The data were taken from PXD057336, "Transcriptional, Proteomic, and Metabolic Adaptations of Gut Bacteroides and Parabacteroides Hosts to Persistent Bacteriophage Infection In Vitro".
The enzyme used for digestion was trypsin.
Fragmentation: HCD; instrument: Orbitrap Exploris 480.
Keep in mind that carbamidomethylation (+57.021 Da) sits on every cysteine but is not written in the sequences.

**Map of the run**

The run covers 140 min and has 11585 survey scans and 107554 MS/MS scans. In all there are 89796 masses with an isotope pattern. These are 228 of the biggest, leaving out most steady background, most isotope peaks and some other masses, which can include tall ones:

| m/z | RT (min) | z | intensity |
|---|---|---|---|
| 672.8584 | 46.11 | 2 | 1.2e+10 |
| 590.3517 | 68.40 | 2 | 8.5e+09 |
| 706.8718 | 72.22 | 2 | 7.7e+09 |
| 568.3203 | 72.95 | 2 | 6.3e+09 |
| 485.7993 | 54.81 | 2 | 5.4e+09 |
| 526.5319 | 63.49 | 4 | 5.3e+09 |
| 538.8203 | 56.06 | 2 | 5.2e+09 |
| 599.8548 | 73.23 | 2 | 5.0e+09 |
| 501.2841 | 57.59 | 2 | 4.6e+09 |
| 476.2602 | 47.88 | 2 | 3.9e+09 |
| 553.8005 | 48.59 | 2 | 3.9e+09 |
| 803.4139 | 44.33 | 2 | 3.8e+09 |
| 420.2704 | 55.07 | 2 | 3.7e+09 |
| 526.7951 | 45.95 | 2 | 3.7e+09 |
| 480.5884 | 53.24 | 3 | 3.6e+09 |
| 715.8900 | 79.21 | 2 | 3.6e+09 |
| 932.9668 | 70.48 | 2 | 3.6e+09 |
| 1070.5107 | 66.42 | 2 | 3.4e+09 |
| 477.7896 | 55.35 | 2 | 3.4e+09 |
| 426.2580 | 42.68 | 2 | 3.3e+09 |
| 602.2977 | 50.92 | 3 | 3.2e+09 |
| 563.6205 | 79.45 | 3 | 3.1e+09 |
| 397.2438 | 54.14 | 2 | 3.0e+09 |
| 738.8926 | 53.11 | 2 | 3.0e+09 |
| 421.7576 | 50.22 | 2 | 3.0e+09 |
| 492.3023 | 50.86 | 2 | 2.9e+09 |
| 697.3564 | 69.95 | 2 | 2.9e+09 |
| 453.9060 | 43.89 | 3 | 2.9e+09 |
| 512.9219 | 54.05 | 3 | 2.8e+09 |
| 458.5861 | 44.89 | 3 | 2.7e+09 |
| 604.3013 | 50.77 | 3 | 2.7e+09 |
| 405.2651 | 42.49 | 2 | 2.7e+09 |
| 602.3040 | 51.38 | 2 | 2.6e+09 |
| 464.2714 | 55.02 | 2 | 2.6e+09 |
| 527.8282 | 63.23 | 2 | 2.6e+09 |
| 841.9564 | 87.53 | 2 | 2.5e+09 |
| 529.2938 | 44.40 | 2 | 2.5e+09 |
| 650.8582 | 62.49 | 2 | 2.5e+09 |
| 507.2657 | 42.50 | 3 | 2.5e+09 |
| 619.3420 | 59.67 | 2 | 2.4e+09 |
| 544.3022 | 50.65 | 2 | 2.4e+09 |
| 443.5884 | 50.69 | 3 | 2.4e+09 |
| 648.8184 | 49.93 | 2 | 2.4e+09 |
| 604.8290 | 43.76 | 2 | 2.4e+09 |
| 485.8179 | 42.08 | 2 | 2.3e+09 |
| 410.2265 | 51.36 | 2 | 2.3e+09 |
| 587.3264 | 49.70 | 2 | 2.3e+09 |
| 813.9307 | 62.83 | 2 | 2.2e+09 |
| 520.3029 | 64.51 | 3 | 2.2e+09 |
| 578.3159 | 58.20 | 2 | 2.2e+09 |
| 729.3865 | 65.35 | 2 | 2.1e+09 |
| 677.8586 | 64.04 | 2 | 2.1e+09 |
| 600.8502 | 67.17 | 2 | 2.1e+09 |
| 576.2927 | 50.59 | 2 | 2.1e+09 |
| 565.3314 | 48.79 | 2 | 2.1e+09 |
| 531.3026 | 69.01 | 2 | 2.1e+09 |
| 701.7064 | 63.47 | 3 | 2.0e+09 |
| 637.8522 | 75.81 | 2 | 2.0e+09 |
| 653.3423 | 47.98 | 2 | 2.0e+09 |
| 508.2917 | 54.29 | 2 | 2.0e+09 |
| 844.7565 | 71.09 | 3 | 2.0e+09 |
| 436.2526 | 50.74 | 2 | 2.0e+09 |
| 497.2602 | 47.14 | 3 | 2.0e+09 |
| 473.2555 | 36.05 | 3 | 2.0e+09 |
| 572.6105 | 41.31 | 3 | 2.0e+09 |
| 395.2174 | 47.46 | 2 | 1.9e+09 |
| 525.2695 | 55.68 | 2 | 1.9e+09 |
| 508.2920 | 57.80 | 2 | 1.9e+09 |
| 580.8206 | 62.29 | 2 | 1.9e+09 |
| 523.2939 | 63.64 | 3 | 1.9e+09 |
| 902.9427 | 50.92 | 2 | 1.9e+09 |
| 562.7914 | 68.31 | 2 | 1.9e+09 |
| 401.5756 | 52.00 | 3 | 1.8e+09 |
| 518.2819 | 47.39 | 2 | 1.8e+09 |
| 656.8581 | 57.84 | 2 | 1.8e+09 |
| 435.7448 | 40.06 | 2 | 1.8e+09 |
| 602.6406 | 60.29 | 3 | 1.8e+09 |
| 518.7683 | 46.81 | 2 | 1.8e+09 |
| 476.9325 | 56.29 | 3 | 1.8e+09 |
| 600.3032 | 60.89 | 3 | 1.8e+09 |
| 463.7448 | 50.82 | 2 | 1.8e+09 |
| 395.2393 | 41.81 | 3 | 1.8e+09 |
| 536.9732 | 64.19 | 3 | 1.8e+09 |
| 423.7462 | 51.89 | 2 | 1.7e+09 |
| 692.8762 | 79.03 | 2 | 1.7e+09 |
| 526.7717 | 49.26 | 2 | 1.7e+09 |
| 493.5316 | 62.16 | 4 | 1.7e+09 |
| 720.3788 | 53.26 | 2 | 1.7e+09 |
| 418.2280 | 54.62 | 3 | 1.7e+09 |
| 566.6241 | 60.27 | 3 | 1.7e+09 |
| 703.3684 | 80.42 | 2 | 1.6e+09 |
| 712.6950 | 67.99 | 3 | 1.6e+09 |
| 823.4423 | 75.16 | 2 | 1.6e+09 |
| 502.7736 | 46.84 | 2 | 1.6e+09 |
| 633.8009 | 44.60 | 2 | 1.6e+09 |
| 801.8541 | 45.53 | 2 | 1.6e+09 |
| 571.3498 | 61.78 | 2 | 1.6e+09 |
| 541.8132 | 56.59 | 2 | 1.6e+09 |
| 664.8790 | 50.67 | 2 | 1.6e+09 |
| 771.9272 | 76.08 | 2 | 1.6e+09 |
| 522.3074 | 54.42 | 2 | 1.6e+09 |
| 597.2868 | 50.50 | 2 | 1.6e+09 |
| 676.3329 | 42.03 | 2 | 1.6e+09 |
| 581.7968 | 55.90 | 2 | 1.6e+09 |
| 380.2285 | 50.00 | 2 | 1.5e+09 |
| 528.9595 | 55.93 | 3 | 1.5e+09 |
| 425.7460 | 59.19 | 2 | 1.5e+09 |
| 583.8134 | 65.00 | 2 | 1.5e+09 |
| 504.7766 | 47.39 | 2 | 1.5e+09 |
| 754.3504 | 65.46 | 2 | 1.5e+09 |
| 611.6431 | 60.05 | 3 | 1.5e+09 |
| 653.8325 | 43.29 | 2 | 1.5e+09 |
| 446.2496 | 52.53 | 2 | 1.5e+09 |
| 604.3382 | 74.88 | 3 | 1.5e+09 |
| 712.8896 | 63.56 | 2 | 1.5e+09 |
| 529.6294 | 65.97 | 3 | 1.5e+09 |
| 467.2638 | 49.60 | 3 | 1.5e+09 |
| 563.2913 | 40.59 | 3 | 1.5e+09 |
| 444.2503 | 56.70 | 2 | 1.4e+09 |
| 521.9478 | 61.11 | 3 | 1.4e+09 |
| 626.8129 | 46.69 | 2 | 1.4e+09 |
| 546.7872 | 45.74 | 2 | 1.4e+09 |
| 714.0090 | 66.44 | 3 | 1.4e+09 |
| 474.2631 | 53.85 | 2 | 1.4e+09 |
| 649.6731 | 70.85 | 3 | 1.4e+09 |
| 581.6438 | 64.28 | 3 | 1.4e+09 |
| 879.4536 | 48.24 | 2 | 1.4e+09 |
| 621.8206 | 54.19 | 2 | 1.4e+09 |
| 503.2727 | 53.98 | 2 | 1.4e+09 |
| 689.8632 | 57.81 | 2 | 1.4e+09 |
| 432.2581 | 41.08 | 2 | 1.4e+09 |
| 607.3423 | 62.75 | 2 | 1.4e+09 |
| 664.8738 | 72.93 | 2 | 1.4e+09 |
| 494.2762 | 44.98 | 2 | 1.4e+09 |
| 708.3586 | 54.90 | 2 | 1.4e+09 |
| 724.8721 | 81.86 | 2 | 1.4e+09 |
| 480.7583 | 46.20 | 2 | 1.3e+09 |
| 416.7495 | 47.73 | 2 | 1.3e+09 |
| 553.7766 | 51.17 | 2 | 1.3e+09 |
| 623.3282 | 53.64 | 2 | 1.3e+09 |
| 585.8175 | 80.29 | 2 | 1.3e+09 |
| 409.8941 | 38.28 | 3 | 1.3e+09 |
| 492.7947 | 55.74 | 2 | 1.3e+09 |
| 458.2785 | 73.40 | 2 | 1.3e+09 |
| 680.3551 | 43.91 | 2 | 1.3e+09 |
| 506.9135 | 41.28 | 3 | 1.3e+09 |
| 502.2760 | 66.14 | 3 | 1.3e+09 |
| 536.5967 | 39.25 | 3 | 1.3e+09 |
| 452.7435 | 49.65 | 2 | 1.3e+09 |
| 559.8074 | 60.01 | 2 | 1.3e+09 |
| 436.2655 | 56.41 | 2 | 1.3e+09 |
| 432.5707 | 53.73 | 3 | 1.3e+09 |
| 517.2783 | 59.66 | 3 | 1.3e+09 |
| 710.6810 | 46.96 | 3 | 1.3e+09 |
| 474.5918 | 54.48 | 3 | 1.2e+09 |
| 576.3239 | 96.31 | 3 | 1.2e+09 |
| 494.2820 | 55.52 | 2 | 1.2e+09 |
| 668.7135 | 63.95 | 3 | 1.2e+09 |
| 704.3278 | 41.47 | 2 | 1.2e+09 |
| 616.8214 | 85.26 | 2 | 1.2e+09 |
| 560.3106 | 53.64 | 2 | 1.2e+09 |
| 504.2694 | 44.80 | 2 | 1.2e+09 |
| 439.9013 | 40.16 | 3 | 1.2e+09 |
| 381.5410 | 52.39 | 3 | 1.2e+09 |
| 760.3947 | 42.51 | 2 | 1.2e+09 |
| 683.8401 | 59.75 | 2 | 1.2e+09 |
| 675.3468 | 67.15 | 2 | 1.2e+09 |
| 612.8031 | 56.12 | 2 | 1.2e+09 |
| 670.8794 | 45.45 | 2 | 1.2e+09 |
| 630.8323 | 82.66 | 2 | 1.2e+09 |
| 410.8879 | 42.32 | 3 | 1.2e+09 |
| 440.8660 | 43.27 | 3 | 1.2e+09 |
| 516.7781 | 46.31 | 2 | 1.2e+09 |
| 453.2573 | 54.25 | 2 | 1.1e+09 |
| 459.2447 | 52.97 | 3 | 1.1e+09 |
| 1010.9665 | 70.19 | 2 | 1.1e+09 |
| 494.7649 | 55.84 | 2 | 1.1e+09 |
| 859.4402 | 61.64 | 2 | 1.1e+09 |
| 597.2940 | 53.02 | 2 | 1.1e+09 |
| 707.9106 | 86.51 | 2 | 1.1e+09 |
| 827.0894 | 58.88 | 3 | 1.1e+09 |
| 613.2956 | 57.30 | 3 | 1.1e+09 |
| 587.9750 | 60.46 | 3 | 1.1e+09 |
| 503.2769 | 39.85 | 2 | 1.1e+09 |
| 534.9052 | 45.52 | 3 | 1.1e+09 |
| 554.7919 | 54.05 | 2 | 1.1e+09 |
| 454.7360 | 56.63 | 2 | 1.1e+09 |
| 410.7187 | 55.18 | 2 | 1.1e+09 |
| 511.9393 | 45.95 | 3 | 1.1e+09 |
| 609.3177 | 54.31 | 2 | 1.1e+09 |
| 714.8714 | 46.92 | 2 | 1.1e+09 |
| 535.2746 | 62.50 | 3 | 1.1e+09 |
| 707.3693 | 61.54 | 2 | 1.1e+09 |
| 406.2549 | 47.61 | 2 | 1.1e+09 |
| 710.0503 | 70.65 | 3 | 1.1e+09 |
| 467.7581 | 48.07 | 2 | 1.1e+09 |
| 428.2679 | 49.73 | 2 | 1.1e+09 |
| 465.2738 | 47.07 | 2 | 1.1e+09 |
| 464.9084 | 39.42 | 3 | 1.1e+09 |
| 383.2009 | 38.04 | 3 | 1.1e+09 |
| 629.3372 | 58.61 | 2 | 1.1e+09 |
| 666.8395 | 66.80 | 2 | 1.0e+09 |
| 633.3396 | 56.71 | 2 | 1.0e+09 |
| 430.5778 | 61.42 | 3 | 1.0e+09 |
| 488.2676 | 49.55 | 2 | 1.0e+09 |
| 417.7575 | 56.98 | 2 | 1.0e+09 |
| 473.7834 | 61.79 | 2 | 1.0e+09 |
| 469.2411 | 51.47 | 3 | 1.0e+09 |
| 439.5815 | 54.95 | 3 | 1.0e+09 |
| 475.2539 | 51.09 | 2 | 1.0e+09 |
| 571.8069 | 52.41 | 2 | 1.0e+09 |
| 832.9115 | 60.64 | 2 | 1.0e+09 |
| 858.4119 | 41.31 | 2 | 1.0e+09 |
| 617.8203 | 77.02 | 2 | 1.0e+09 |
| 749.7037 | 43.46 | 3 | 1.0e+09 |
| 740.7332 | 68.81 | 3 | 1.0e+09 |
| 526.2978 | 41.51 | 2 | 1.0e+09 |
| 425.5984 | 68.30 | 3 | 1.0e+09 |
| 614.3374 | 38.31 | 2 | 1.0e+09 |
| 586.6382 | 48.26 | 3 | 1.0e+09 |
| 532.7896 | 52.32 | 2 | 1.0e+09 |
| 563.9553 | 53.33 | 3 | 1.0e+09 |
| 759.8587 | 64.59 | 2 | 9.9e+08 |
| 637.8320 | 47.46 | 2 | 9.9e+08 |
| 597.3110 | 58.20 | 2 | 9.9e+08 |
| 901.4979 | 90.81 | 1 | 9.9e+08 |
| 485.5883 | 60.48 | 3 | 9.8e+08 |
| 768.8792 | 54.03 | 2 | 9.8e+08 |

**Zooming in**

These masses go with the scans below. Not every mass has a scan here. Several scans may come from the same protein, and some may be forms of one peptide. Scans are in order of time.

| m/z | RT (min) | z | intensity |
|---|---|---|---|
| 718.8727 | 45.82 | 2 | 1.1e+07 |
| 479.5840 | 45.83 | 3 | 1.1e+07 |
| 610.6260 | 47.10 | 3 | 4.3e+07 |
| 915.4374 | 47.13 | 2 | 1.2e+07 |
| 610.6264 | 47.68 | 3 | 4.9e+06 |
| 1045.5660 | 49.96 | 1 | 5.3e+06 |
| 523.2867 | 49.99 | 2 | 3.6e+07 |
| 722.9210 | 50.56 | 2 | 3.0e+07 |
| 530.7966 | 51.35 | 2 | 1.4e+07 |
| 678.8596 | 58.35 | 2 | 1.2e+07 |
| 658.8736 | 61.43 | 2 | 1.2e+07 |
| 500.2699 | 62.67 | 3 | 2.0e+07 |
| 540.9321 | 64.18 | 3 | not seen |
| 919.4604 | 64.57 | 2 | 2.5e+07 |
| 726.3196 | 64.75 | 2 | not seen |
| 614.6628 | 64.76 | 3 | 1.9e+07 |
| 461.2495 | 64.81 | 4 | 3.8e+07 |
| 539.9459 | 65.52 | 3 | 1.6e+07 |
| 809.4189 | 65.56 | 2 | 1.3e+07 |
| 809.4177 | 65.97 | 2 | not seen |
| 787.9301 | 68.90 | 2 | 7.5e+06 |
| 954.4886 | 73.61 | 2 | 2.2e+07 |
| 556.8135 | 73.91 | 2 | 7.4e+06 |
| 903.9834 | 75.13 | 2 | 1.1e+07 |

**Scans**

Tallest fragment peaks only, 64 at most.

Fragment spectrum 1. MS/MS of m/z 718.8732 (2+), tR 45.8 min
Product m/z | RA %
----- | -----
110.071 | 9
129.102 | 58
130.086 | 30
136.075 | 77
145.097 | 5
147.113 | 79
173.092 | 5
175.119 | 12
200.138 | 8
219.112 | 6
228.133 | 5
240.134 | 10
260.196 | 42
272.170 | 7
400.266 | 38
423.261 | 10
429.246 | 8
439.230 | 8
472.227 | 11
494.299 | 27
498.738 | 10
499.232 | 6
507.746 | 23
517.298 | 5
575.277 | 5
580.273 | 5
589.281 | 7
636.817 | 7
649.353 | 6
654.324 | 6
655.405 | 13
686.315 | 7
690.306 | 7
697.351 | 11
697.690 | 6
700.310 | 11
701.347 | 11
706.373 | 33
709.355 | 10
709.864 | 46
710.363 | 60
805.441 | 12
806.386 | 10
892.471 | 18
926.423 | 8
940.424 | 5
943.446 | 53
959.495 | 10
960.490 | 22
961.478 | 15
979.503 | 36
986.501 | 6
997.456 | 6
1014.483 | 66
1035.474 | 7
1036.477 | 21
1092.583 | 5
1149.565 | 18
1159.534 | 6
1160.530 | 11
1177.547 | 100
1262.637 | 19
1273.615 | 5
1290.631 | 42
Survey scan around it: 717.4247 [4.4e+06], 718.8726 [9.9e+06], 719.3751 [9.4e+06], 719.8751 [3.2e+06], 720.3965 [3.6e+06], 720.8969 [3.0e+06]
Candidate peptides:
1. QVLRDESDAYIK, 0.99
Protein: S9 family peptidase (DWZ95_11420, A0A415N8J2, Bacteroides intestinalis)
Labelled peaks: y1-18 = 129.10; y1-17 = 130.09; imm(Y) = 136.08; y1 = 147.11; a2 = 200.14; b2 = 228.13; y2 = 260.20; y3 = 423.26; b8(2+) = 472.23; y4 = 494.30; b9-18(2+) = 498.74; b9-17(2+) = 499.23; b9(2+) = 507.75; b10-18(2+) = 580.27; b10(2+) = 589.28; b11-18(2+) = 636.82; p-18(2+) = 709.86; p-17(2+) = 710.36; b8-17 = 926.42; y8 = 940.42; b8 = 943.45; b9-17 = 997.46; b9 = 1014.48; b10-18 = 1159.53; b10-17 = 1160.53; b10 = 1177.55; a11 = 1262.64; b11-17 = 1273.62; b11 = 1290.63

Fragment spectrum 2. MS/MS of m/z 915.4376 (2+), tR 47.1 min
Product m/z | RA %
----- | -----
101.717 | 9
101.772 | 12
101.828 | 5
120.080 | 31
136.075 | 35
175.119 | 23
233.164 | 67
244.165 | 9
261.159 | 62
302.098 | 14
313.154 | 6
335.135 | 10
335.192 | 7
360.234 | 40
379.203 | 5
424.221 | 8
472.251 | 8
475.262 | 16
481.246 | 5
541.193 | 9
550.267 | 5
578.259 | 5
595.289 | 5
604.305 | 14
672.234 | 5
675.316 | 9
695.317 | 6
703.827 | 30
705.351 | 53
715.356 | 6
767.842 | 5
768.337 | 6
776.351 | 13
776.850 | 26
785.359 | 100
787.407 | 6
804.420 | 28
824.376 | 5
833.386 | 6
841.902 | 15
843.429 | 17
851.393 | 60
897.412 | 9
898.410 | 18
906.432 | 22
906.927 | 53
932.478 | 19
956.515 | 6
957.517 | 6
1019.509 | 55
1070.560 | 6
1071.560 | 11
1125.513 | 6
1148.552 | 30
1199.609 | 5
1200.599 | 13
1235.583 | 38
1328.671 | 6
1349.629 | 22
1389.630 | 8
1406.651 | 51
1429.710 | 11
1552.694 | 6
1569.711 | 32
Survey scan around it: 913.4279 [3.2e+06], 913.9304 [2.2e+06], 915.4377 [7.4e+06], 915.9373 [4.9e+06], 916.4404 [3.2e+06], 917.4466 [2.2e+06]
Candidate peptides:
1. FLYGNSESQVTEDGKR, 0.99
Protein: S9 family peptidase (DWZ95_11420, A0A415N8J2, Bacteroides intestinalis)
Labelled peaks: imm(F) = 120.08; imm(Y) = 136.08; y1 = 175.12; a2 = 233.16; b2 = 261.16; int. EDG = 302.10; int. YGN = 335.14; y3 = 360.23; b3 = 424.22; y4 = 475.26; b4 = 481.25; b5-17 = 578.26; b5 = 595.29; y5 = 604.31; y12(2+) = 675.32; y13-17(2+) = 695.32; y13(2+) = 703.83; y6 = 705.35; y14-18(2+) = 776.35; y14-17(2+) = 776.85; y14(2+) = 785.36; y7 = 804.42; y15-17(2+) = 833.39; y15(2+) = 841.90; p-18(2+) = 906.43; p-17(2+) = 906.93; y8 = 932.48; y9 = 1019.51; b10 = 1125.51; y10 = 1148.55; y11 = 1235.58; y12 = 1349.63; y13-17 = 1389.63; y13 = 1406.65; y14-17 = 1552.69; y14 = 1569.71

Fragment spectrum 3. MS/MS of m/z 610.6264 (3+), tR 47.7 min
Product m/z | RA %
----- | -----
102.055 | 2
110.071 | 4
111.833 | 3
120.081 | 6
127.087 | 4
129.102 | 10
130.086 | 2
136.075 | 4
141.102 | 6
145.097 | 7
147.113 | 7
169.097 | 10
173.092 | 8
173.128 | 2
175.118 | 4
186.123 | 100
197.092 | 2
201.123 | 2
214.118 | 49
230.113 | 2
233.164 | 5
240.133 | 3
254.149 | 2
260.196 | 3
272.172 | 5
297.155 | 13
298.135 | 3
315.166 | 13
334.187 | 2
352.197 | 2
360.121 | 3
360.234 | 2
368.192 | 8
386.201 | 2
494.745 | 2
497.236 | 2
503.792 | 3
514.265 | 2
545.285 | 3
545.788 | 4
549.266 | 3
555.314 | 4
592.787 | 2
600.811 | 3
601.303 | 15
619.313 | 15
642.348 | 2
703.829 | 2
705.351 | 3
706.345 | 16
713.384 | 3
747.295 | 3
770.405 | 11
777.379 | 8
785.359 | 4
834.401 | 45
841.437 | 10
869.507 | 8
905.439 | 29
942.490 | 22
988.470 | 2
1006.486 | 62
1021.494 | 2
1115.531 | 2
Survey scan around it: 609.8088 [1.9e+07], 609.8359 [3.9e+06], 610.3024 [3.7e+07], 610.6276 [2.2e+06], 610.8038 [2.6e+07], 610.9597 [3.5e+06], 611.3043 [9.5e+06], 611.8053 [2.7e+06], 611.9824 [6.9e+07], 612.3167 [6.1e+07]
The same neutral mass as scan 2, in a different charge state. Recurring here: that scan's y1, y3, y6, y13(2+) and y14(2+).
Candidate peptides:
1. FLYGNSESQVTEDGKR, 0.90
Protein: S9 family peptidase (DWZ95_11420, A0A415N8J2, Bacteroides intestinalis)
Labelled peaks: imm(E) = 102.06; imm(F) = 120.08; imm(Y) = 136.08; y1 = 175.12; a2 = 233.16; y3 = 360.23; y13(2+) = 703.83; y6 = 705.35; y14(2+) = 785.36
Another precursor seems to contribute: NVTAGASPM[Oxidation]DIK/2 at m/z 610.30, with y1 = 147.11; b2 = 214.12; y2 = 260.20; b3 = 315.17; b4 = 386.20; y5 = 619.31; y6 = 706.35; y7 = 777.38; y8 = 834.40; y9 = 905.44; y10 = 1006.49

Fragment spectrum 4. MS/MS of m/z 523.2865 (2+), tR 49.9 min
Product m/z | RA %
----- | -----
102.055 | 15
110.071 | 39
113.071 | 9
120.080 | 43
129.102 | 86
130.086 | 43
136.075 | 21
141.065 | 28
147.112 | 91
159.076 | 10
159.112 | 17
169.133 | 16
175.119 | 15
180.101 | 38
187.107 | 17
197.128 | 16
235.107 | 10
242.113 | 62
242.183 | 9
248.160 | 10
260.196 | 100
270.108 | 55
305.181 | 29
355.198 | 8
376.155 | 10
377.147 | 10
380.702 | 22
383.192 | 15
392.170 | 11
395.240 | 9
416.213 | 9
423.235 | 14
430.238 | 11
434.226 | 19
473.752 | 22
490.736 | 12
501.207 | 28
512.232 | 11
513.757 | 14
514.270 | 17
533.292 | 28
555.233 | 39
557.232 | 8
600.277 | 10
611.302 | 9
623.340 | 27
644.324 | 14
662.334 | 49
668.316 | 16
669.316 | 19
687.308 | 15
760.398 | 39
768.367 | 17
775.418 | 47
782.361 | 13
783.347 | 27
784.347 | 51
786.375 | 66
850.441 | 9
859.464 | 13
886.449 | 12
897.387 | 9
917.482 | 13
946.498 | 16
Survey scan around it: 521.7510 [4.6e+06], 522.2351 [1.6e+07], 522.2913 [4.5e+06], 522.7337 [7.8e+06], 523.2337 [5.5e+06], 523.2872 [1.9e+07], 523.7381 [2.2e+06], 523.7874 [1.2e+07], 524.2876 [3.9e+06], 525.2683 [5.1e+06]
Candidate peptides:
1. VSVHTFDIK, 0.99
Protein: S9 family peptidase (DWZ95_11420, A0A415N8J2, Bacteroides intestinalis)
Labelled peaks: imm(H) = 110.07; imm(F) = 120.08; y1-18 = 129.10; y1-17 = 130.09; y1 = 147.11; a2 = 159.11; b2 = 187.11; y2 = 260.20; y6(2+) = 380.70; a4 = 395.24; b4 = 423.24; y7(2+) = 430.24; y8(2+) = 473.75; int. HTFD = 501.21; y5 = 623.34; y6 = 760.40; b7-18 = 768.37; b7 = 786.38; y7 = 859.46; y8 = 946.50
Another precursor seems to contribute: LM[Oxidation]DIGCYR/2 at m/z 522.23, with y1 = 175.12; b3 = 376.16; y4 = 555.23; y5 = 668.32; y6 = 783.35

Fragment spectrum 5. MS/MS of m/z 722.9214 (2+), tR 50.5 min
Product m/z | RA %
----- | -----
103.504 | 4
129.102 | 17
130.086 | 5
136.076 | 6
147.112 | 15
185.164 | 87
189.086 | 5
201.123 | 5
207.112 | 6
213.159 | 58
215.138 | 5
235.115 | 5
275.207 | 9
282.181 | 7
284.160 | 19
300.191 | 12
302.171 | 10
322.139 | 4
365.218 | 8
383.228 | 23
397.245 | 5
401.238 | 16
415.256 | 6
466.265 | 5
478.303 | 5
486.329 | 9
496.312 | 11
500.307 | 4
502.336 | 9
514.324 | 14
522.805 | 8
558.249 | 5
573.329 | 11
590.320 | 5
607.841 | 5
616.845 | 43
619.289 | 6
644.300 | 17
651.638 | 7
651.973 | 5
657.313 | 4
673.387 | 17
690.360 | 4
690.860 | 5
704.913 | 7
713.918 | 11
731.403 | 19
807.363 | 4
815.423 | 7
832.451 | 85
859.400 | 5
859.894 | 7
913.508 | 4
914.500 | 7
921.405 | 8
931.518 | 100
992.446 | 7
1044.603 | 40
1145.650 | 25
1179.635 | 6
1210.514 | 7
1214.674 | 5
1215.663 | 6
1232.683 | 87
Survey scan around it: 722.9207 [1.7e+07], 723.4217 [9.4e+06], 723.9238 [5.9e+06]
Candidate peptides:
1. VLSTLVTNDNLKK, 0.99
Protein: S9 family peptidase (DWZ95_11420, A0A415N8J2, Bacteroides intestinalis)
Labelled peaks: y1-18 = 129.10; y1-17 = 130.09; y1 = 147.11; a2 = 185.16; int. ST = 189.09; int. LS = 201.12; b2 = 213.16; int. TL = 215.14; y2 = 275.21; b3-18 = 282.18; int. LST-18 = 284.16; b3 = 300.19; int. LST = 302.17; b4-18 = 383.23; b4 = 401.24; int. LSTL = 415.26; y8(2+) = 466.27; a5 = 486.33; b5-18 = 496.31; y4 = 502.34; b5 = 514.32; y9(2+) = 522.81; y10(2+) = 573.33; y11-18(2+) = 607.84; y11(2+) = 616.85; y12(2+) = 673.39; p-18(2+) = 713.92; y6 = 731.40; y7-17 = 815.42; y7 = 832.45; y8-18 = 913.51; y8-17 = 914.50; y8 = 931.52; y9 = 1044.60; y10 = 1145.65; y11-18 = 1214.67; y11-17 = 1215.66; y11 = 1232.68
Another precursor seems to contribute: AYSMANYPAEGDR/2 at m/z 722.81, with b3 = 322.14; y6 = 644.30; y7 = 807.36; y8 = 921.41; y9 = 992.45; y11 = 1210.51

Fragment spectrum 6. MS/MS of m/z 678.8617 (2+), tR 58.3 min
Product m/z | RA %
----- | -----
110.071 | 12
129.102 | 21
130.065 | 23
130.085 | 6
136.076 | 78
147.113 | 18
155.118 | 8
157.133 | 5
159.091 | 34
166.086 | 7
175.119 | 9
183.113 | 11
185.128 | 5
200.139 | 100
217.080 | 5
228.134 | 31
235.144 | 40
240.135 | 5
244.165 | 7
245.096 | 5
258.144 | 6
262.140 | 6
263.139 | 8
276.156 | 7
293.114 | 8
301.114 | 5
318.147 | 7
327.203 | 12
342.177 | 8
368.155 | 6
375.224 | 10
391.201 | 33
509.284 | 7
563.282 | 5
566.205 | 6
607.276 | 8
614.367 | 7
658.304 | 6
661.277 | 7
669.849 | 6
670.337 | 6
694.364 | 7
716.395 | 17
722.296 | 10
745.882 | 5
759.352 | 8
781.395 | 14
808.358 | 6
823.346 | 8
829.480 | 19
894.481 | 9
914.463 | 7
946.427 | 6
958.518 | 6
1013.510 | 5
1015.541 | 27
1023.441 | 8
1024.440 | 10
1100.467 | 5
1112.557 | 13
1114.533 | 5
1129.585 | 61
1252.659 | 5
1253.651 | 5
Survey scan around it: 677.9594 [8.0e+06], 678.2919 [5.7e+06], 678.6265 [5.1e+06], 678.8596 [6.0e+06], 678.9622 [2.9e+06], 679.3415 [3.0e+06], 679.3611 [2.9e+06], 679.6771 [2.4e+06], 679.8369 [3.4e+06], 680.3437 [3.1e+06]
Candidate peptides:
1. NINGEINNIVEK, 0.99
Protein: S9 family peptidase (DWZ95_11420, A0A415N8J2, Bacteroides intestinalis)
Labelled peaks: y1-18 = 129.10; y1-17 = 130.09; y1 = 147.11; a2 = 200.14; b2 = 228.13; y2-18 = 258.14; y2 = 276.16; int. NGE = 301.11; int. NIV = 327.20; b3 = 342.18; y3 = 375.22; p-18(2+) = 669.85; y6 = 716.40; y7 = 829.48; y8 = 958.52; y9 = 1015.54; y10-17 = 1112.56; y10 = 1129.59
Another precursor seems to contribute: YVETHYTEWTDTDPM[Oxidation]K/3 at m/z 677.96, with b2 = 263.14; y3 = 391.20; y5 = 607.28; y7 = 823.35; b8 = 1023.44

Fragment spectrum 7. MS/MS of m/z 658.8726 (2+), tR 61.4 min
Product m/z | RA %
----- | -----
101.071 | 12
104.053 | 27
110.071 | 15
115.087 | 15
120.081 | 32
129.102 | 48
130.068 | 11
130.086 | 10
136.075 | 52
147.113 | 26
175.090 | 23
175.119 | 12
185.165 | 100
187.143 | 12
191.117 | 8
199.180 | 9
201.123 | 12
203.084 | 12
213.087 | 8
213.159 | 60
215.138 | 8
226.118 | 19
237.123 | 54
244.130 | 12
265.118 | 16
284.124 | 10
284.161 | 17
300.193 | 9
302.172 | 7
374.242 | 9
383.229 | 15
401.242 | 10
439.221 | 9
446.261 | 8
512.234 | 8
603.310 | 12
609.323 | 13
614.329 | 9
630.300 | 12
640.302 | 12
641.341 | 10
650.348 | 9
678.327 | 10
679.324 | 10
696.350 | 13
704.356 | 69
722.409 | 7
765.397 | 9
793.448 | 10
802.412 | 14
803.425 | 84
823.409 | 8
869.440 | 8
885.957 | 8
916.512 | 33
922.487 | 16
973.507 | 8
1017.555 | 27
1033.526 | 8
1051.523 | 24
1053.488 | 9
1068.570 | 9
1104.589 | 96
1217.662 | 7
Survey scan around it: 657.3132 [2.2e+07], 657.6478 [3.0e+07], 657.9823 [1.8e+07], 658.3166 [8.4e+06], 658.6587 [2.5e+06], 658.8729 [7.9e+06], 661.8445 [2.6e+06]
Relative to scan 5, the neutral mass is about 128.10 Da lighter. Shared peaks include scan 5's b2, b3, b4 and y1. Shifted by that mass: that scan's y4 to 374.24 (y3 here), y6 to 603.31 (y5 here), y7 to 704.36 (y6 here), y8 to 803.43 (y7 here), y9 to 916.51 (y8 here).
Candidate peptides:
1. VLSTLVTNDNLK, 0.99
Protein: S9 family peptidase (DWZ95_11420, A0A415N8J2, Bacteroides intestinalis)
Labelled peaks: y1-18 = 129.10; y1-17 = 130.09; y1 = 147.11; a2 = 185.17; int. TL-28 = 187.14; int. LS = 201.12; b2 = 213.16; int. TL = 215.14; int. LST-18 = 284.16; b3 = 300.19; int. LST = 302.17; y3 = 374.24; b4-18 = 383.23; b4 = 401.24; y5 = 603.31; y6 = 704.36; y7 = 803.43; y8 = 916.51; y9 = 1017.56; y10 = 1104.59; y11 = 1217.66

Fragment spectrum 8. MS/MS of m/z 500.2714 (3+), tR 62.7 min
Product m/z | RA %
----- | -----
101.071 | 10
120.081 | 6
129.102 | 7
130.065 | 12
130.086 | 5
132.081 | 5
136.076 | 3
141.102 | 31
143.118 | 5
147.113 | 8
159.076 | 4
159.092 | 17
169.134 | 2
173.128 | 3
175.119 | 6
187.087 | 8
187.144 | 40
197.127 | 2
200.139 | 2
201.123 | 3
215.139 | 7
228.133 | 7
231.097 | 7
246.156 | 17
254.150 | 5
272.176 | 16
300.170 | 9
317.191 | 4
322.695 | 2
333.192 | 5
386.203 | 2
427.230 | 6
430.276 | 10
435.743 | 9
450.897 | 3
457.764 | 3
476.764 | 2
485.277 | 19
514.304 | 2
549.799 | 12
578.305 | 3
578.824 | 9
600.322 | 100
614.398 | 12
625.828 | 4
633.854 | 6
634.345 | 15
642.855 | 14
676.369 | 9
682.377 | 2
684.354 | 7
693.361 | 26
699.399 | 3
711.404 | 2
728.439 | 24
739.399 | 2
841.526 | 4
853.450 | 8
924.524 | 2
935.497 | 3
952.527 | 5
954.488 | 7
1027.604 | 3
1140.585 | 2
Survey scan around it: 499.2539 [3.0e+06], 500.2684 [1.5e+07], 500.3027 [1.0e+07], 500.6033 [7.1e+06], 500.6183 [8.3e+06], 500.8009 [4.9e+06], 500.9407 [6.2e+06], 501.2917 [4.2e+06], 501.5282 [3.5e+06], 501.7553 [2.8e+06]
Candidate peptides:
1. LWTEVPERLEAR, 0.99
Protein: Crp/Fnr family transcriptional regulator (DWX27_15040, A0A415AN32, Bacteroides intestinalis)
Labelled peaks: imm(W) = 159.09; int. VP-28 = 169.13; y1 = 175.12; int. VP = 197.13; int. TE = 231.10; y2 = 246.16; a2 = 272.18; b2 = 300.17; y5(2+) = 322.70; y7-17(2+) = 427.23; y7(2+) = 435.74; y8-17(2+) = 476.76; y8(2+) = 485.28; y9(2+) = 549.80; y10(2+) = 600.32; y11-18(2+) = 684.35; y11(2+) = 693.36; y7-17 = 853.45; y8-17 = 952.53
Another precursor seems to contribute: ASINLALAAR/2 at m/z 500.30, with b2 = 159.08; y3 = 317.19; b4 = 386.20; y4 = 430.28; y6 = 614.40; y7 = 728.44; y8 = 841.53

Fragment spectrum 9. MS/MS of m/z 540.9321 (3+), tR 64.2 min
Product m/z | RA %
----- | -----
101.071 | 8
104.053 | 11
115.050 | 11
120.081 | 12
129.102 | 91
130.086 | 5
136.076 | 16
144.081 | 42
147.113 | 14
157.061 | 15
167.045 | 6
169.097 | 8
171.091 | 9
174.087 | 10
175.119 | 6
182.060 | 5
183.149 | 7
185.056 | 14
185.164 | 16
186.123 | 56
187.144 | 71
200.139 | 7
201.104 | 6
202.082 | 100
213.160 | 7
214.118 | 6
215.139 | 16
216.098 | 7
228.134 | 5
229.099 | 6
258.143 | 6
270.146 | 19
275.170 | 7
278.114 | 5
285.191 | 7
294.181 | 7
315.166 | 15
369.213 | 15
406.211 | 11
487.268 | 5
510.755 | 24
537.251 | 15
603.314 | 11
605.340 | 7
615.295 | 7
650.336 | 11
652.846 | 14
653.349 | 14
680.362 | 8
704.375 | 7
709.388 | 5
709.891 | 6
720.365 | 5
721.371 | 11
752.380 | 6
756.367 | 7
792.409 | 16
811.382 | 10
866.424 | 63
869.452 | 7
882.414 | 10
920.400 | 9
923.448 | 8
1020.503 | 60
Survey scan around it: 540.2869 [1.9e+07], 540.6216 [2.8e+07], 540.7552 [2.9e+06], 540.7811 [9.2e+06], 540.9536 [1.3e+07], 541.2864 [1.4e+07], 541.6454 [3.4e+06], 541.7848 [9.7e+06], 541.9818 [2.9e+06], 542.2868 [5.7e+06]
Candidate peptides:
1. KMQVPMDADGYIPR, 0.90
Protein: S9 family peptidase (DWZ95_11420, A0A415N8J2, Bacteroides intestinalis)
Labelled peaks: imm(Q) = 101.07; imm(M) = 104.05; imm(Y) = 136.08; y1 = 175.12; b4 = 487.27; y5 = 605.34; y6 = 720.37
Another precursor seems to contribute: SNIVGKPMAALMMQK/3 at m/z 540.29, with y1 = 147.11; b2 = 202.08; y2 = 275.17; b3 = 315.17; y3 = 406.21; y4 = 537.25; y5 = 650.34; y6 = 721.37; y7 = 792.41; y8 = 923.45; y9 = 1020.50

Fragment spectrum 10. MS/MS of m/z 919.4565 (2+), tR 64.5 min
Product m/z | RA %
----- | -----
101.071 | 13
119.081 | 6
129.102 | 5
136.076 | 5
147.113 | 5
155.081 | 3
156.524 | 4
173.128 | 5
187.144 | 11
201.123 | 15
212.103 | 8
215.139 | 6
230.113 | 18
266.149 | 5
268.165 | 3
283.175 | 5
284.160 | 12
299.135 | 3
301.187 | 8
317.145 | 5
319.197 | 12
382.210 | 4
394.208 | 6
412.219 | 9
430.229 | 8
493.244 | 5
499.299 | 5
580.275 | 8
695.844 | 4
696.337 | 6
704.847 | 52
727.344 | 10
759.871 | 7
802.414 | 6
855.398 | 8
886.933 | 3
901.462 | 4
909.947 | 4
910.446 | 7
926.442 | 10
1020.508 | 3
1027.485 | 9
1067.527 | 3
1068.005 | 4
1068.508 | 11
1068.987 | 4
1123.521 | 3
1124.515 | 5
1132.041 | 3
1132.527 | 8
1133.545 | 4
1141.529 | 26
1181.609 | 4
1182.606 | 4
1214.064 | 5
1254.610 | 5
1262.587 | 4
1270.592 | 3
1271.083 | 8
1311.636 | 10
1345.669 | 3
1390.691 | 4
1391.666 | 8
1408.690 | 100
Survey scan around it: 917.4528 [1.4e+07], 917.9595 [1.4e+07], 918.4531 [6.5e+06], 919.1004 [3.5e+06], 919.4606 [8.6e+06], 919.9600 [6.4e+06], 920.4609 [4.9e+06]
Candidate peptides:
1. LSTQPGINTAQFSTNMK, 0.99
Protein: S9 family peptidase (DWZ95_11420, A0A415N8J2, Bacteroides intestinalis)
Labelled peaks: imm(Q) = 101.07; y1-18 = 129.10; y1 = 147.11; int. PG = 155.08; a2 = 173.13; b2 = 201.12; int. TQ-18 = 212.10; int. TQ = 230.11; int. PGI = 268.17; b3-18 = 284.16; int. STQ-18 = 299.14; int. STQ = 317.15; int. PGIN = 382.21; b4-18 = 412.22; b4 = 430.23; y4 = 493.24; y5 = 580.28; y13-18(2+) = 695.84; y13-17(2+) = 696.34; y13(2+) = 704.85; y6 = 727.34; y14-18(2+) = 759.87; y7 = 855.40; p-18(2+) = 910.45; y8 = 926.44; y9 = 1027.49; y10-18 = 1123.52; y10 = 1141.53; y11 = 1254.61; y12 = 1311.64; b13 = 1345.67; y13-17 = 1391.67; y13 = 1408.69

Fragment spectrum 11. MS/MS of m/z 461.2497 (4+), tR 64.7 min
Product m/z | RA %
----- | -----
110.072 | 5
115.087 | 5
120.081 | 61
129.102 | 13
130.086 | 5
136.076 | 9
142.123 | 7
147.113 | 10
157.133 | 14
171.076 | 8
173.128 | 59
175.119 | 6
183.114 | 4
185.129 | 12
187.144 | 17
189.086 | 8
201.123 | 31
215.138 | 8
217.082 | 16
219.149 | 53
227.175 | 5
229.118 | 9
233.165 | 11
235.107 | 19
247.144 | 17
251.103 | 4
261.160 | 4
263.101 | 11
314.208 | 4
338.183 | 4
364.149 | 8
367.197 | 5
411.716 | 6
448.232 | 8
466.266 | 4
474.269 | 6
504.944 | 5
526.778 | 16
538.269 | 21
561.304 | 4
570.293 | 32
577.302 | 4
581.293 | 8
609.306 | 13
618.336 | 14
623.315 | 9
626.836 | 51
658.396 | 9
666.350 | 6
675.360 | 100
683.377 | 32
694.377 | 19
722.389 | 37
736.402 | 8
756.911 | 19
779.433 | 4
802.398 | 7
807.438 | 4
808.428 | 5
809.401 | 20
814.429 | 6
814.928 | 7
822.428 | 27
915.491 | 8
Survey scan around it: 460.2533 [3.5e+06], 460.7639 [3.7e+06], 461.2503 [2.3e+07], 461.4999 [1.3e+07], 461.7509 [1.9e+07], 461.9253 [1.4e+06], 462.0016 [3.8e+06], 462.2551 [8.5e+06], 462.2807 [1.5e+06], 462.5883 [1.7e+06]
Candidate peptides:
1. ITDFILSHIERPSGEK, 0.99
Protein: Crp/Fnr family transcriptional regulator (DWX27_15040, A0A415AN32, Bacteroides intestinalis)
Labelled peaks: imm(H) = 110.07; imm(F) = 120.08; y1-18 = 129.10; y1-17 = 130.09; y1 = 147.11; a2 = 187.14; b2 = 215.14; int. ILS = 314.21; int. LSH = 338.18; int. TDF = 364.15; y13(3+) = 504.94; y9(2+) = 526.78; y10(2+) = 570.29; y11(2+) = 626.84; y12(2+) = 683.38; y13(2+) = 756.91; y7 = 802.40; y14(2+) = 814.43; y14(2+) 13C = 814.93; y8 = 915.49
Another precursor seems to contribute: VFGGILCR/2 at m/z 461.25, with y1 = 175.12; b2 = 247.14; y3 = 448.23; b5 = 474.27; y5 = 618.34; y6 = 675.36; y7 = 822.43

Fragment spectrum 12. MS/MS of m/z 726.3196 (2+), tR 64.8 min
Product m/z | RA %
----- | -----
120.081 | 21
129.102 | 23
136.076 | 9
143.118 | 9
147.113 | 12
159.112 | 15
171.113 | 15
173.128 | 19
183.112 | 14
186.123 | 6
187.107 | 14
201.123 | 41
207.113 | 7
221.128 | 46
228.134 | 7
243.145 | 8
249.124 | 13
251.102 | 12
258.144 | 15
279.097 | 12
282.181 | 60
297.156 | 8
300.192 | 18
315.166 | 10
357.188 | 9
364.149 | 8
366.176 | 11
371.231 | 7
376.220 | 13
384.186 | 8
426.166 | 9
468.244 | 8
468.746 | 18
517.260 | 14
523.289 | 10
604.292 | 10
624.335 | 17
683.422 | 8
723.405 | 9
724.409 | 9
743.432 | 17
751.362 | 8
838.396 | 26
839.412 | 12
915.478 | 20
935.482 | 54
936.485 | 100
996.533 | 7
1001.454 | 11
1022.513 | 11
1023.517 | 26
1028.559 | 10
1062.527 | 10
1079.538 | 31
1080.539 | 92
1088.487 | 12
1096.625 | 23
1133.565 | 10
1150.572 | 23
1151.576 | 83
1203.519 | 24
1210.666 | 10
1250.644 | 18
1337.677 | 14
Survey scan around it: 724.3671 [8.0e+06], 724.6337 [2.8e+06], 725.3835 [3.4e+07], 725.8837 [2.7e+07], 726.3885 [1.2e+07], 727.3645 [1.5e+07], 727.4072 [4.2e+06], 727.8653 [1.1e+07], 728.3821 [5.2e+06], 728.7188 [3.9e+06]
Candidate peptides:
1. TFDSYSFSPDGTK, 0.99
Protein: S9 family peptidase (DWZ95_11420, A0A415N8J2, Bacteroides intestinalis)
Labelled peaks: imm(F) = 120.08; y1-18 = 129.10; imm(Y) = 136.08; y1 = 147.11; a2 = 221.13; b2 = 249.12; b3 = 364.15; y5 = 517.26; y6 = 604.29; y7 = 751.36; y8 = 838.40; y9 = 1001.45; y10 = 1088.49; y11 = 1203.52
Another precursor seems to contribute: ISVAGSPDVTFTQK/2 at m/z 725.38, with b2 = 201.12; b3 = 300.19; b4 = 371.23; y3 = 376.22; y4 = 523.29; y5 = 624.34; y6 = 723.41; y8 = 935.48; y9 = 1022.51; y10 = 1079.54; y11 = 1150.57

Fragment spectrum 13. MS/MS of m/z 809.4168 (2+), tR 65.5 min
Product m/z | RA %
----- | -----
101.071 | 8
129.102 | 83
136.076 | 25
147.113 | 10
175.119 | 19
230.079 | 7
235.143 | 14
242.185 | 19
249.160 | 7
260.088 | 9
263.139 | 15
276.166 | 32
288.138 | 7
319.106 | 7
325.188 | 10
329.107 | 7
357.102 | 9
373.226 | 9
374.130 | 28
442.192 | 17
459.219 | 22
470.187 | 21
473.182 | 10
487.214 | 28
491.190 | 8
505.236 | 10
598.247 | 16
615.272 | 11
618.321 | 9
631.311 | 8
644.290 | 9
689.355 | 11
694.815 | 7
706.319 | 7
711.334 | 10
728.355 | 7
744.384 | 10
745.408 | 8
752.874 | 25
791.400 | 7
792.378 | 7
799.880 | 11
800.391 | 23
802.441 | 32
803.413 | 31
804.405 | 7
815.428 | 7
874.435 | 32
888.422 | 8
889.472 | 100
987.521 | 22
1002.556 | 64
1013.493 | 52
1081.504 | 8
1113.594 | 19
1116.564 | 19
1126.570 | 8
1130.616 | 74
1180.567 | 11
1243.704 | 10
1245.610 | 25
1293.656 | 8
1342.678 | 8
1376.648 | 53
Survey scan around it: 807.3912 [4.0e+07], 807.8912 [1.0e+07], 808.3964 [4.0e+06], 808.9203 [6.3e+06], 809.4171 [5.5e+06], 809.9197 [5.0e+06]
Candidate peptides:
1. IKMEELANAINDTR, 0.99
Protein: Crp/Fnr family transcriptional regulator (DWX27_15040, A0A415AN32, Bacteroides intestinalis)
Labelled peaks: y1 = 175.12; b2 = 242.19; y2 = 276.17; b3 = 373.23; y4 = 505.24; y5 = 618.32; b5 = 631.31; y6 = 689.36; y13(2+) = 752.87; b7 = 815.43; y8 = 874.44; y9 = 987.52; b10 = 1113.59; y10 = 1116.56; y11 = 1245.61; b12 = 1342.68; y12 = 1376.65
Another precursor seems to contribute: CSATAIPEYTFTQK/2 at m/z 808.89, with y1 = 147.11; b3 = 319.11; b5 = 491.19; y8 = 1013.49; y9 = 1126.57

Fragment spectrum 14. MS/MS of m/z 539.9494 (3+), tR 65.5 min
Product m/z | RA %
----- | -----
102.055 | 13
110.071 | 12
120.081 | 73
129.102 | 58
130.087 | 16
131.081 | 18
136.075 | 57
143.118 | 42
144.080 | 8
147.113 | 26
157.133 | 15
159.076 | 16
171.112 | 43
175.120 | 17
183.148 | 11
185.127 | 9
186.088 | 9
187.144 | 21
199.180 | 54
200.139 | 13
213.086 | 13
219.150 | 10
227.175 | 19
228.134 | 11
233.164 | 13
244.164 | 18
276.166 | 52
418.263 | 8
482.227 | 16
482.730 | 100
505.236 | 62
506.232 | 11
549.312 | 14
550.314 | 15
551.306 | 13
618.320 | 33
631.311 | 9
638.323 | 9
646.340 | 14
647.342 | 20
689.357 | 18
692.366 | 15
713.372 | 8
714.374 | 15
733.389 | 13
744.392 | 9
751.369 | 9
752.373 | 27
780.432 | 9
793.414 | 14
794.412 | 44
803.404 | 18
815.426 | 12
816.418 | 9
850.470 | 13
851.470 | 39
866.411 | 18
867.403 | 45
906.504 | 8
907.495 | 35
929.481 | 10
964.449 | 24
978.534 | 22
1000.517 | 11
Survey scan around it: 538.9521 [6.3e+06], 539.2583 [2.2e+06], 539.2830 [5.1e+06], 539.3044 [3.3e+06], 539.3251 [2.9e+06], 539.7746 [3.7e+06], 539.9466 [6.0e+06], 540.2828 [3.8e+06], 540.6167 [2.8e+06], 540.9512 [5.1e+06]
Same neutral mass as scan 13, in a different charge state and at about the same time. Shared peaks include that scan's b5, b7, y1, y2, y4, y5 and y6.
Candidate peptides:
1. IKMEELANAINDTR, 0.99
Protein: Crp/Fnr family transcriptional regulator (DWX27_15040, A0A415AN32, Bacteroides intestinalis)
Labelled peaks: imm(E) = 102.06; y1 = 175.12; y2 = 276.17; y4 = 505.24; y5 = 618.32; b5 = 631.31; y6 = 689.36; b6 = 744.39; y7 = 803.40; b7 = 815.43; b8 = 929.48; b9 = 1000.52

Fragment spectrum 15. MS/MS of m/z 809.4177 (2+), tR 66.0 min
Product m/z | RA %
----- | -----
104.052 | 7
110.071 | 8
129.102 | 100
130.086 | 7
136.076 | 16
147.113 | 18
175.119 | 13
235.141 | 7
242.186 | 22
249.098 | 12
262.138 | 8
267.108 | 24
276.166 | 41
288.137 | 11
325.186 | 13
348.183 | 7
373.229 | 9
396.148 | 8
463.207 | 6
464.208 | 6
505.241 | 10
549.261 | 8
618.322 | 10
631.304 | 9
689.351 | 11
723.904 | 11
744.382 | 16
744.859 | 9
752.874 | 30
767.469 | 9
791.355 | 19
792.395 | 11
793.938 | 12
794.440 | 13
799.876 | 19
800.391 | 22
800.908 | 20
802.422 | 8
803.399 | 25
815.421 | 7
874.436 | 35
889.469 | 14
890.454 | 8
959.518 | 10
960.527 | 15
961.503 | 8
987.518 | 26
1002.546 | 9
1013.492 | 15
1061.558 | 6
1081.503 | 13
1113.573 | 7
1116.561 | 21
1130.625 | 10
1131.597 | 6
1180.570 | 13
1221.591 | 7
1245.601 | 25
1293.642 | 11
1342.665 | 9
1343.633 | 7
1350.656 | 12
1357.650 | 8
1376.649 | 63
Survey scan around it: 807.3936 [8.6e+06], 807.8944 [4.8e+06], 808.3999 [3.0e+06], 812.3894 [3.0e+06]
The same precursor as scan 13. Recurring here: scan 13's y5, y6, y8, y9, y10, y11, y12 and y13(2+).
Candidate peptides:
1. IKMEELANAINDTR, 0.99
Protein: Crp/Fnr family transcriptional regulator (DWX27_15040, A0A415AN32, Bacteroides intestinalis)
Labelled peaks: imm(M) = 104.05; y1 = 175.12; b2 = 242.19; y2 = 276.17; b3 = 373.23; y4 = 505.24; y5 = 618.32; b5 = 631.30; y6 = 689.35; b6 = 744.38; y13(2+) = 752.87; p-17(2+) = 800.91; y7 = 803.40; b7 = 815.42; y8 = 874.44; y9 = 987.52; y10 = 1116.56; y11 = 1245.60; b12 = 1342.67; y12 = 1376.65

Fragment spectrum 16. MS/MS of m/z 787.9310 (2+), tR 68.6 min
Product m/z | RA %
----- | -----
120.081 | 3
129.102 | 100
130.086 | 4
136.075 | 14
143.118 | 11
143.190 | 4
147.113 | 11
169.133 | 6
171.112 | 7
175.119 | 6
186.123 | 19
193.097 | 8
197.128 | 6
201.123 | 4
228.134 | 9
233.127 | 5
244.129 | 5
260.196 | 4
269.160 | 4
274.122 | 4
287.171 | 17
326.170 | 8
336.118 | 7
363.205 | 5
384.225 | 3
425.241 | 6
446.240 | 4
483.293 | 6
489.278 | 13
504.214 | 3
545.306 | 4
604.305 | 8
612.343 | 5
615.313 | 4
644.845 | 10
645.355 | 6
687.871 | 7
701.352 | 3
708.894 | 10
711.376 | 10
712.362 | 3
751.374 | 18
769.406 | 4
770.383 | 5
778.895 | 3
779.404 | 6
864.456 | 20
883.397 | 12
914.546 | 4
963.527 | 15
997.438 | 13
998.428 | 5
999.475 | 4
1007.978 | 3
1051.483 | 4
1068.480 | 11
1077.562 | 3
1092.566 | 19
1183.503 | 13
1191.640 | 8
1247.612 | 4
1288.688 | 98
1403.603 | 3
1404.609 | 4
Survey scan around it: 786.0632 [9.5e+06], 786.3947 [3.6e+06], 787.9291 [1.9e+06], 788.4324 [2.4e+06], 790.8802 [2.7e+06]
Candidate peptides:
1. TGKPVEVLFDAATAR, 0.99
Protein: S9 family peptidase (DWZ95_11420, A0A415N8J2, Bacteroides intestinalis)
Labelled peaks: imm(F) = 120.08; int. PV-28 = 169.13; y1 = 175.12; int. GK = 186.12; int. PV = 197.13; int. AAT = 244.13; b3-18 = 269.16; b3 = 287.17; int. PVE = 326.17; b4 = 384.23; int. PVEV = 425.24; b5 = 483.29; y5 = 489.28; y6 = 604.31; b6 = 612.34; y12(2+) = 644.85; y13(2+) = 708.89; y7 = 751.37; y8 = 864.46; y9 = 963.53; y10 = 1092.57; y11 = 1191.64; y12 = 1288.69

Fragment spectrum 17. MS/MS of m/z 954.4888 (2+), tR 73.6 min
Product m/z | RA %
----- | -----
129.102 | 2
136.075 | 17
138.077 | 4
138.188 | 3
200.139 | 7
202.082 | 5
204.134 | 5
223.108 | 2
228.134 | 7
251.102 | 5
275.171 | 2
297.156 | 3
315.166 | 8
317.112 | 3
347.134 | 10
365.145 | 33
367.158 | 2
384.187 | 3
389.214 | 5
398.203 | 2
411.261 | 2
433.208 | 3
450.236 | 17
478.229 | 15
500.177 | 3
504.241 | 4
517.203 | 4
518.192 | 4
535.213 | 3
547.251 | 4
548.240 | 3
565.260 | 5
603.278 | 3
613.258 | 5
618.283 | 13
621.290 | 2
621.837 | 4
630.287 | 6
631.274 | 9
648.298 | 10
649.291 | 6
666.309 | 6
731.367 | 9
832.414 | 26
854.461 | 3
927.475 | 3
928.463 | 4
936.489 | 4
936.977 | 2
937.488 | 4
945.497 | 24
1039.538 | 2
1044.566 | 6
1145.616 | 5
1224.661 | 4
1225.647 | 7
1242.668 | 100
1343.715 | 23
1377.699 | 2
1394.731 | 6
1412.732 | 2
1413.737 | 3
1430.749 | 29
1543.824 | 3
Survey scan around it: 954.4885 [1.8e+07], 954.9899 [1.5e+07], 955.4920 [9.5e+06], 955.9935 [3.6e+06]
Candidate peptides:
1. YSNLSTPTVITLNDNAGK, 0.99
Protein: S9 family peptidase (DWZ95_11420, A0A415N8J2, Bacteroides intestinalis)
Labelled peaks: y1-18 = 129.10; imm(Y) = 136.08; int. NL-28 = 200.14; int. SN = 202.08; y2 = 204.13; a2 = 223.11; int. NL = 228.13; b2 = 251.10; y3 = 275.17; int. SNL-18 = 297.16; int. SNL = 315.17; b3-18 = 347.13; b3 = 365.15; y4 = 389.21; int. PTVI = 411.26; a4 = 450.24; b4 = 478.23; y5 = 504.24; b5-18 = 547.25; b5-17 = 548.24; b5 = 565.26; y6 = 618.28; y12(2+) = 621.84; b6-18 = 648.30; b6 = 666.31; y7 = 731.37; y8 = 832.41; y9 = 945.50; y10 = 1044.57; y11 = 1145.62; y12-18 = 1224.66; y12-17 = 1225.65; y12 = 1242.67; y13 = 1343.72; y14-18 = 1412.73; y14-18 13C = 1413.74; y14 = 1430.75; y15 = 1543.82

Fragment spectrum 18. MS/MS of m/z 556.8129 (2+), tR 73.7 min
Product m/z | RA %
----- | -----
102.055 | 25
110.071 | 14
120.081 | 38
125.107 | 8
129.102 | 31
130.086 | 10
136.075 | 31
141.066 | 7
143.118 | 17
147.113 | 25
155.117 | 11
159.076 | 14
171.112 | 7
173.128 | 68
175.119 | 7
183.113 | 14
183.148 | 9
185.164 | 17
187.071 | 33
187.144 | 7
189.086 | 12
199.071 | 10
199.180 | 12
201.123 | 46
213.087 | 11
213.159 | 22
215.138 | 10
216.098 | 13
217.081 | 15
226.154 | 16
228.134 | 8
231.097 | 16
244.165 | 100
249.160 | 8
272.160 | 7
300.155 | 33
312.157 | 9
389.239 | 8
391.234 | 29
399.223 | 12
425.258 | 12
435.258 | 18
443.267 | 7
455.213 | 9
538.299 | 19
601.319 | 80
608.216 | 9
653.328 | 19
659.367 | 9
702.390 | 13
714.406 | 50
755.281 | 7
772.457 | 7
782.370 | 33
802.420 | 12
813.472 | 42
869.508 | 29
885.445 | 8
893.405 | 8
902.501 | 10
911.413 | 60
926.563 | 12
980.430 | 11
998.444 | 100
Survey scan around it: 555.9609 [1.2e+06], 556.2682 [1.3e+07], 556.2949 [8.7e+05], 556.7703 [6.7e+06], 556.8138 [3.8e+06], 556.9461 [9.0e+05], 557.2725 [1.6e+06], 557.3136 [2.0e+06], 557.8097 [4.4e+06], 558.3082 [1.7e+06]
Candidate peptides:
1. GEIVIPDLEK, 0.99
Protein: Crp/Fnr family transcriptional regulator (DWX27_15040, A0A415AN32, Bacteroides intestinalis)
Labelled peaks: imm(E) = 102.06; y1-18 = 129.10; y1-17 = 130.09; y1 = 147.11; a2 = 159.08; b2 = 187.07; a3 = 272.16; b3 = 300.16; y3 = 389.24; b4 = 399.22; int. PDLE = 455.21; y5 = 601.32; y6 = 714.41; y7 = 813.47; y8 = 926.56
Another precursor seems to contribute: ISEEDFFPK/2 at m/z 556.27, with b2 = 201.12; y2 = 244.17; y3 = 391.23; y4 = 538.30; y5 = 653.33; y6 = 782.37; y7 = 911.41; y8 = 998.44

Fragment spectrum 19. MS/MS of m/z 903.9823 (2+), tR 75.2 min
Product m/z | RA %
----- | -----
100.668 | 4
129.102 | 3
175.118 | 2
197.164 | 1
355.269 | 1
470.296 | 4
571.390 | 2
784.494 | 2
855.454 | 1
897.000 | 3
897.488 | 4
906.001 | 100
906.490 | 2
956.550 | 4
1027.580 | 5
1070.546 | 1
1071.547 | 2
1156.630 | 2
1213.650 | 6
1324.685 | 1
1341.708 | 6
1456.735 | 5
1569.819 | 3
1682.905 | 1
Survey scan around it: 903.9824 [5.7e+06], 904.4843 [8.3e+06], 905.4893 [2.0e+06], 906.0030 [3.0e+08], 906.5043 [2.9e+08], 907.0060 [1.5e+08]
Candidate peptides:
1. APEINVIPNTISPNEAK, 0.60
2. another sequence or form, 0.40
Protein: 3-keto-alpha-glucoside-1,2-lyase/3-keto-2-hydroxy-glucal hydratase domain-containing protein (BILFYP9_03919, A0A6N2WXM8, Bacteroides intestinalis), if the peptide is right
Labelled peaks: y1-18 = 129.10; y10 = 1070.55

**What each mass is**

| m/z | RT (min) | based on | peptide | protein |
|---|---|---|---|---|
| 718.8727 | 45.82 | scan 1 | QVLRDESDAYIK | S9 family peptidase (A0A415N8J2) |
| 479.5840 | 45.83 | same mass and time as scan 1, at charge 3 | QVLRDESDAYIK | S9 family peptidase (A0A415N8J2) |
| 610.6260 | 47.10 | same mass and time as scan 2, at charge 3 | FLYGNSESQVTEDGKR | S9 family peptidase (A0A415N8J2) |
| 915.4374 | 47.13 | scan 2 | FLYGNSESQVTEDGKR | S9 family peptidase (A0A415N8J2) |
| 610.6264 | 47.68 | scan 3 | FLYGNSESQVTEDGKR | S9 family peptidase (A0A415N8J2) |
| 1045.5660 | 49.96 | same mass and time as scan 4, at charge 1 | VSVHTFDIK | S9 family peptidase (A0A415N8J2) |
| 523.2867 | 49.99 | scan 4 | VSVHTFDIK | S9 family peptidase (A0A415N8J2) |
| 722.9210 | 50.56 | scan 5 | VLSTLVTNDNLKK | S9 family peptidase (A0A415N8J2) |
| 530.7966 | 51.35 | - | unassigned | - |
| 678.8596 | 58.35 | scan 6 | NINGEINNIVEK | S9 family peptidase (A0A415N8J2) |
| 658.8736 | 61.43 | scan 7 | VLSTLVTNDNLK | S9 family peptidase (A0A415N8J2) |
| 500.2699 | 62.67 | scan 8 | LWTEVPERLEAR | Crp/Fnr family transcriptional regulator (A0A415AN32) |
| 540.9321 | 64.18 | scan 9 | KMQVPMDADGYIPR | S9 family peptidase (A0A415N8J2) |
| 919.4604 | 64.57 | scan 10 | LSTQPGINTAQFSTNMK | S9 family peptidase (A0A415N8J2) |
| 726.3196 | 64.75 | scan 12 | TFDSYSFSPDGTK | S9 family peptidase (A0A415N8J2) |
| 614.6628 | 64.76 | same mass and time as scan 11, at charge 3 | ITDFILSHIERPSGEK | Crp/Fnr family transcriptional regulator (A0A415AN32) |
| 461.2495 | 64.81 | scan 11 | ITDFILSHIERPSGEK | Crp/Fnr family transcriptional regulator (A0A415AN32) |
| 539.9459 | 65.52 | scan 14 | IKMEELANAINDTR | Crp/Fnr family transcriptional regulator (A0A415AN32) |
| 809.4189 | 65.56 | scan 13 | IKMEELANAINDTR | Crp/Fnr family transcriptional regulator (A0A415AN32) |
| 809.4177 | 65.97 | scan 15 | IKMEELANAINDTR | Crp/Fnr family transcriptional regulator (A0A415AN32) |
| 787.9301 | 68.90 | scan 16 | TGKPVEVLFDAATAR | S9 family peptidase (A0A415N8J2) |
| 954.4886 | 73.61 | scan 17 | YSNLSTPTVITLNDNAGK | S9 family peptidase (A0A415N8J2) |
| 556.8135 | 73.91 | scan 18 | GEIVIPDLEK | Crp/Fnr family transcriptional regulator (A0A415AN32) |
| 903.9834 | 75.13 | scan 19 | APEINVIPNTISPNEAK (uncertain) | 3-keto-alpha-glucoside-1,2-lyase/3-keto-2-hydroxy-glucal hydratase domain-containing protein (A0A6N2WXM8), if the peptide is right |

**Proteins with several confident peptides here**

- Scans 1, 2, 3, 4, 5, 6, 7, 9, 10, 12, 16 and 17: 11 peptides of S9 family peptidase (DWZ95_11420, A0A415N8J2, Bacteroides intestinalis). These scans cover residues 70-84, 90-102, 129-140, 172-187, 267-275, 281-294, 330-341, 426-442 and 448-478 of its 737 residues.
- Scans 8, 11, 13, 14, 15 and 18: 4 peptides of Crp/Fnr family transcriptional regulator (DWX27_15040, A0A415AN32, Bacteroides intestinalis). These scans cover residues 144-171, 175-188 and 209-218 of its 221 residues.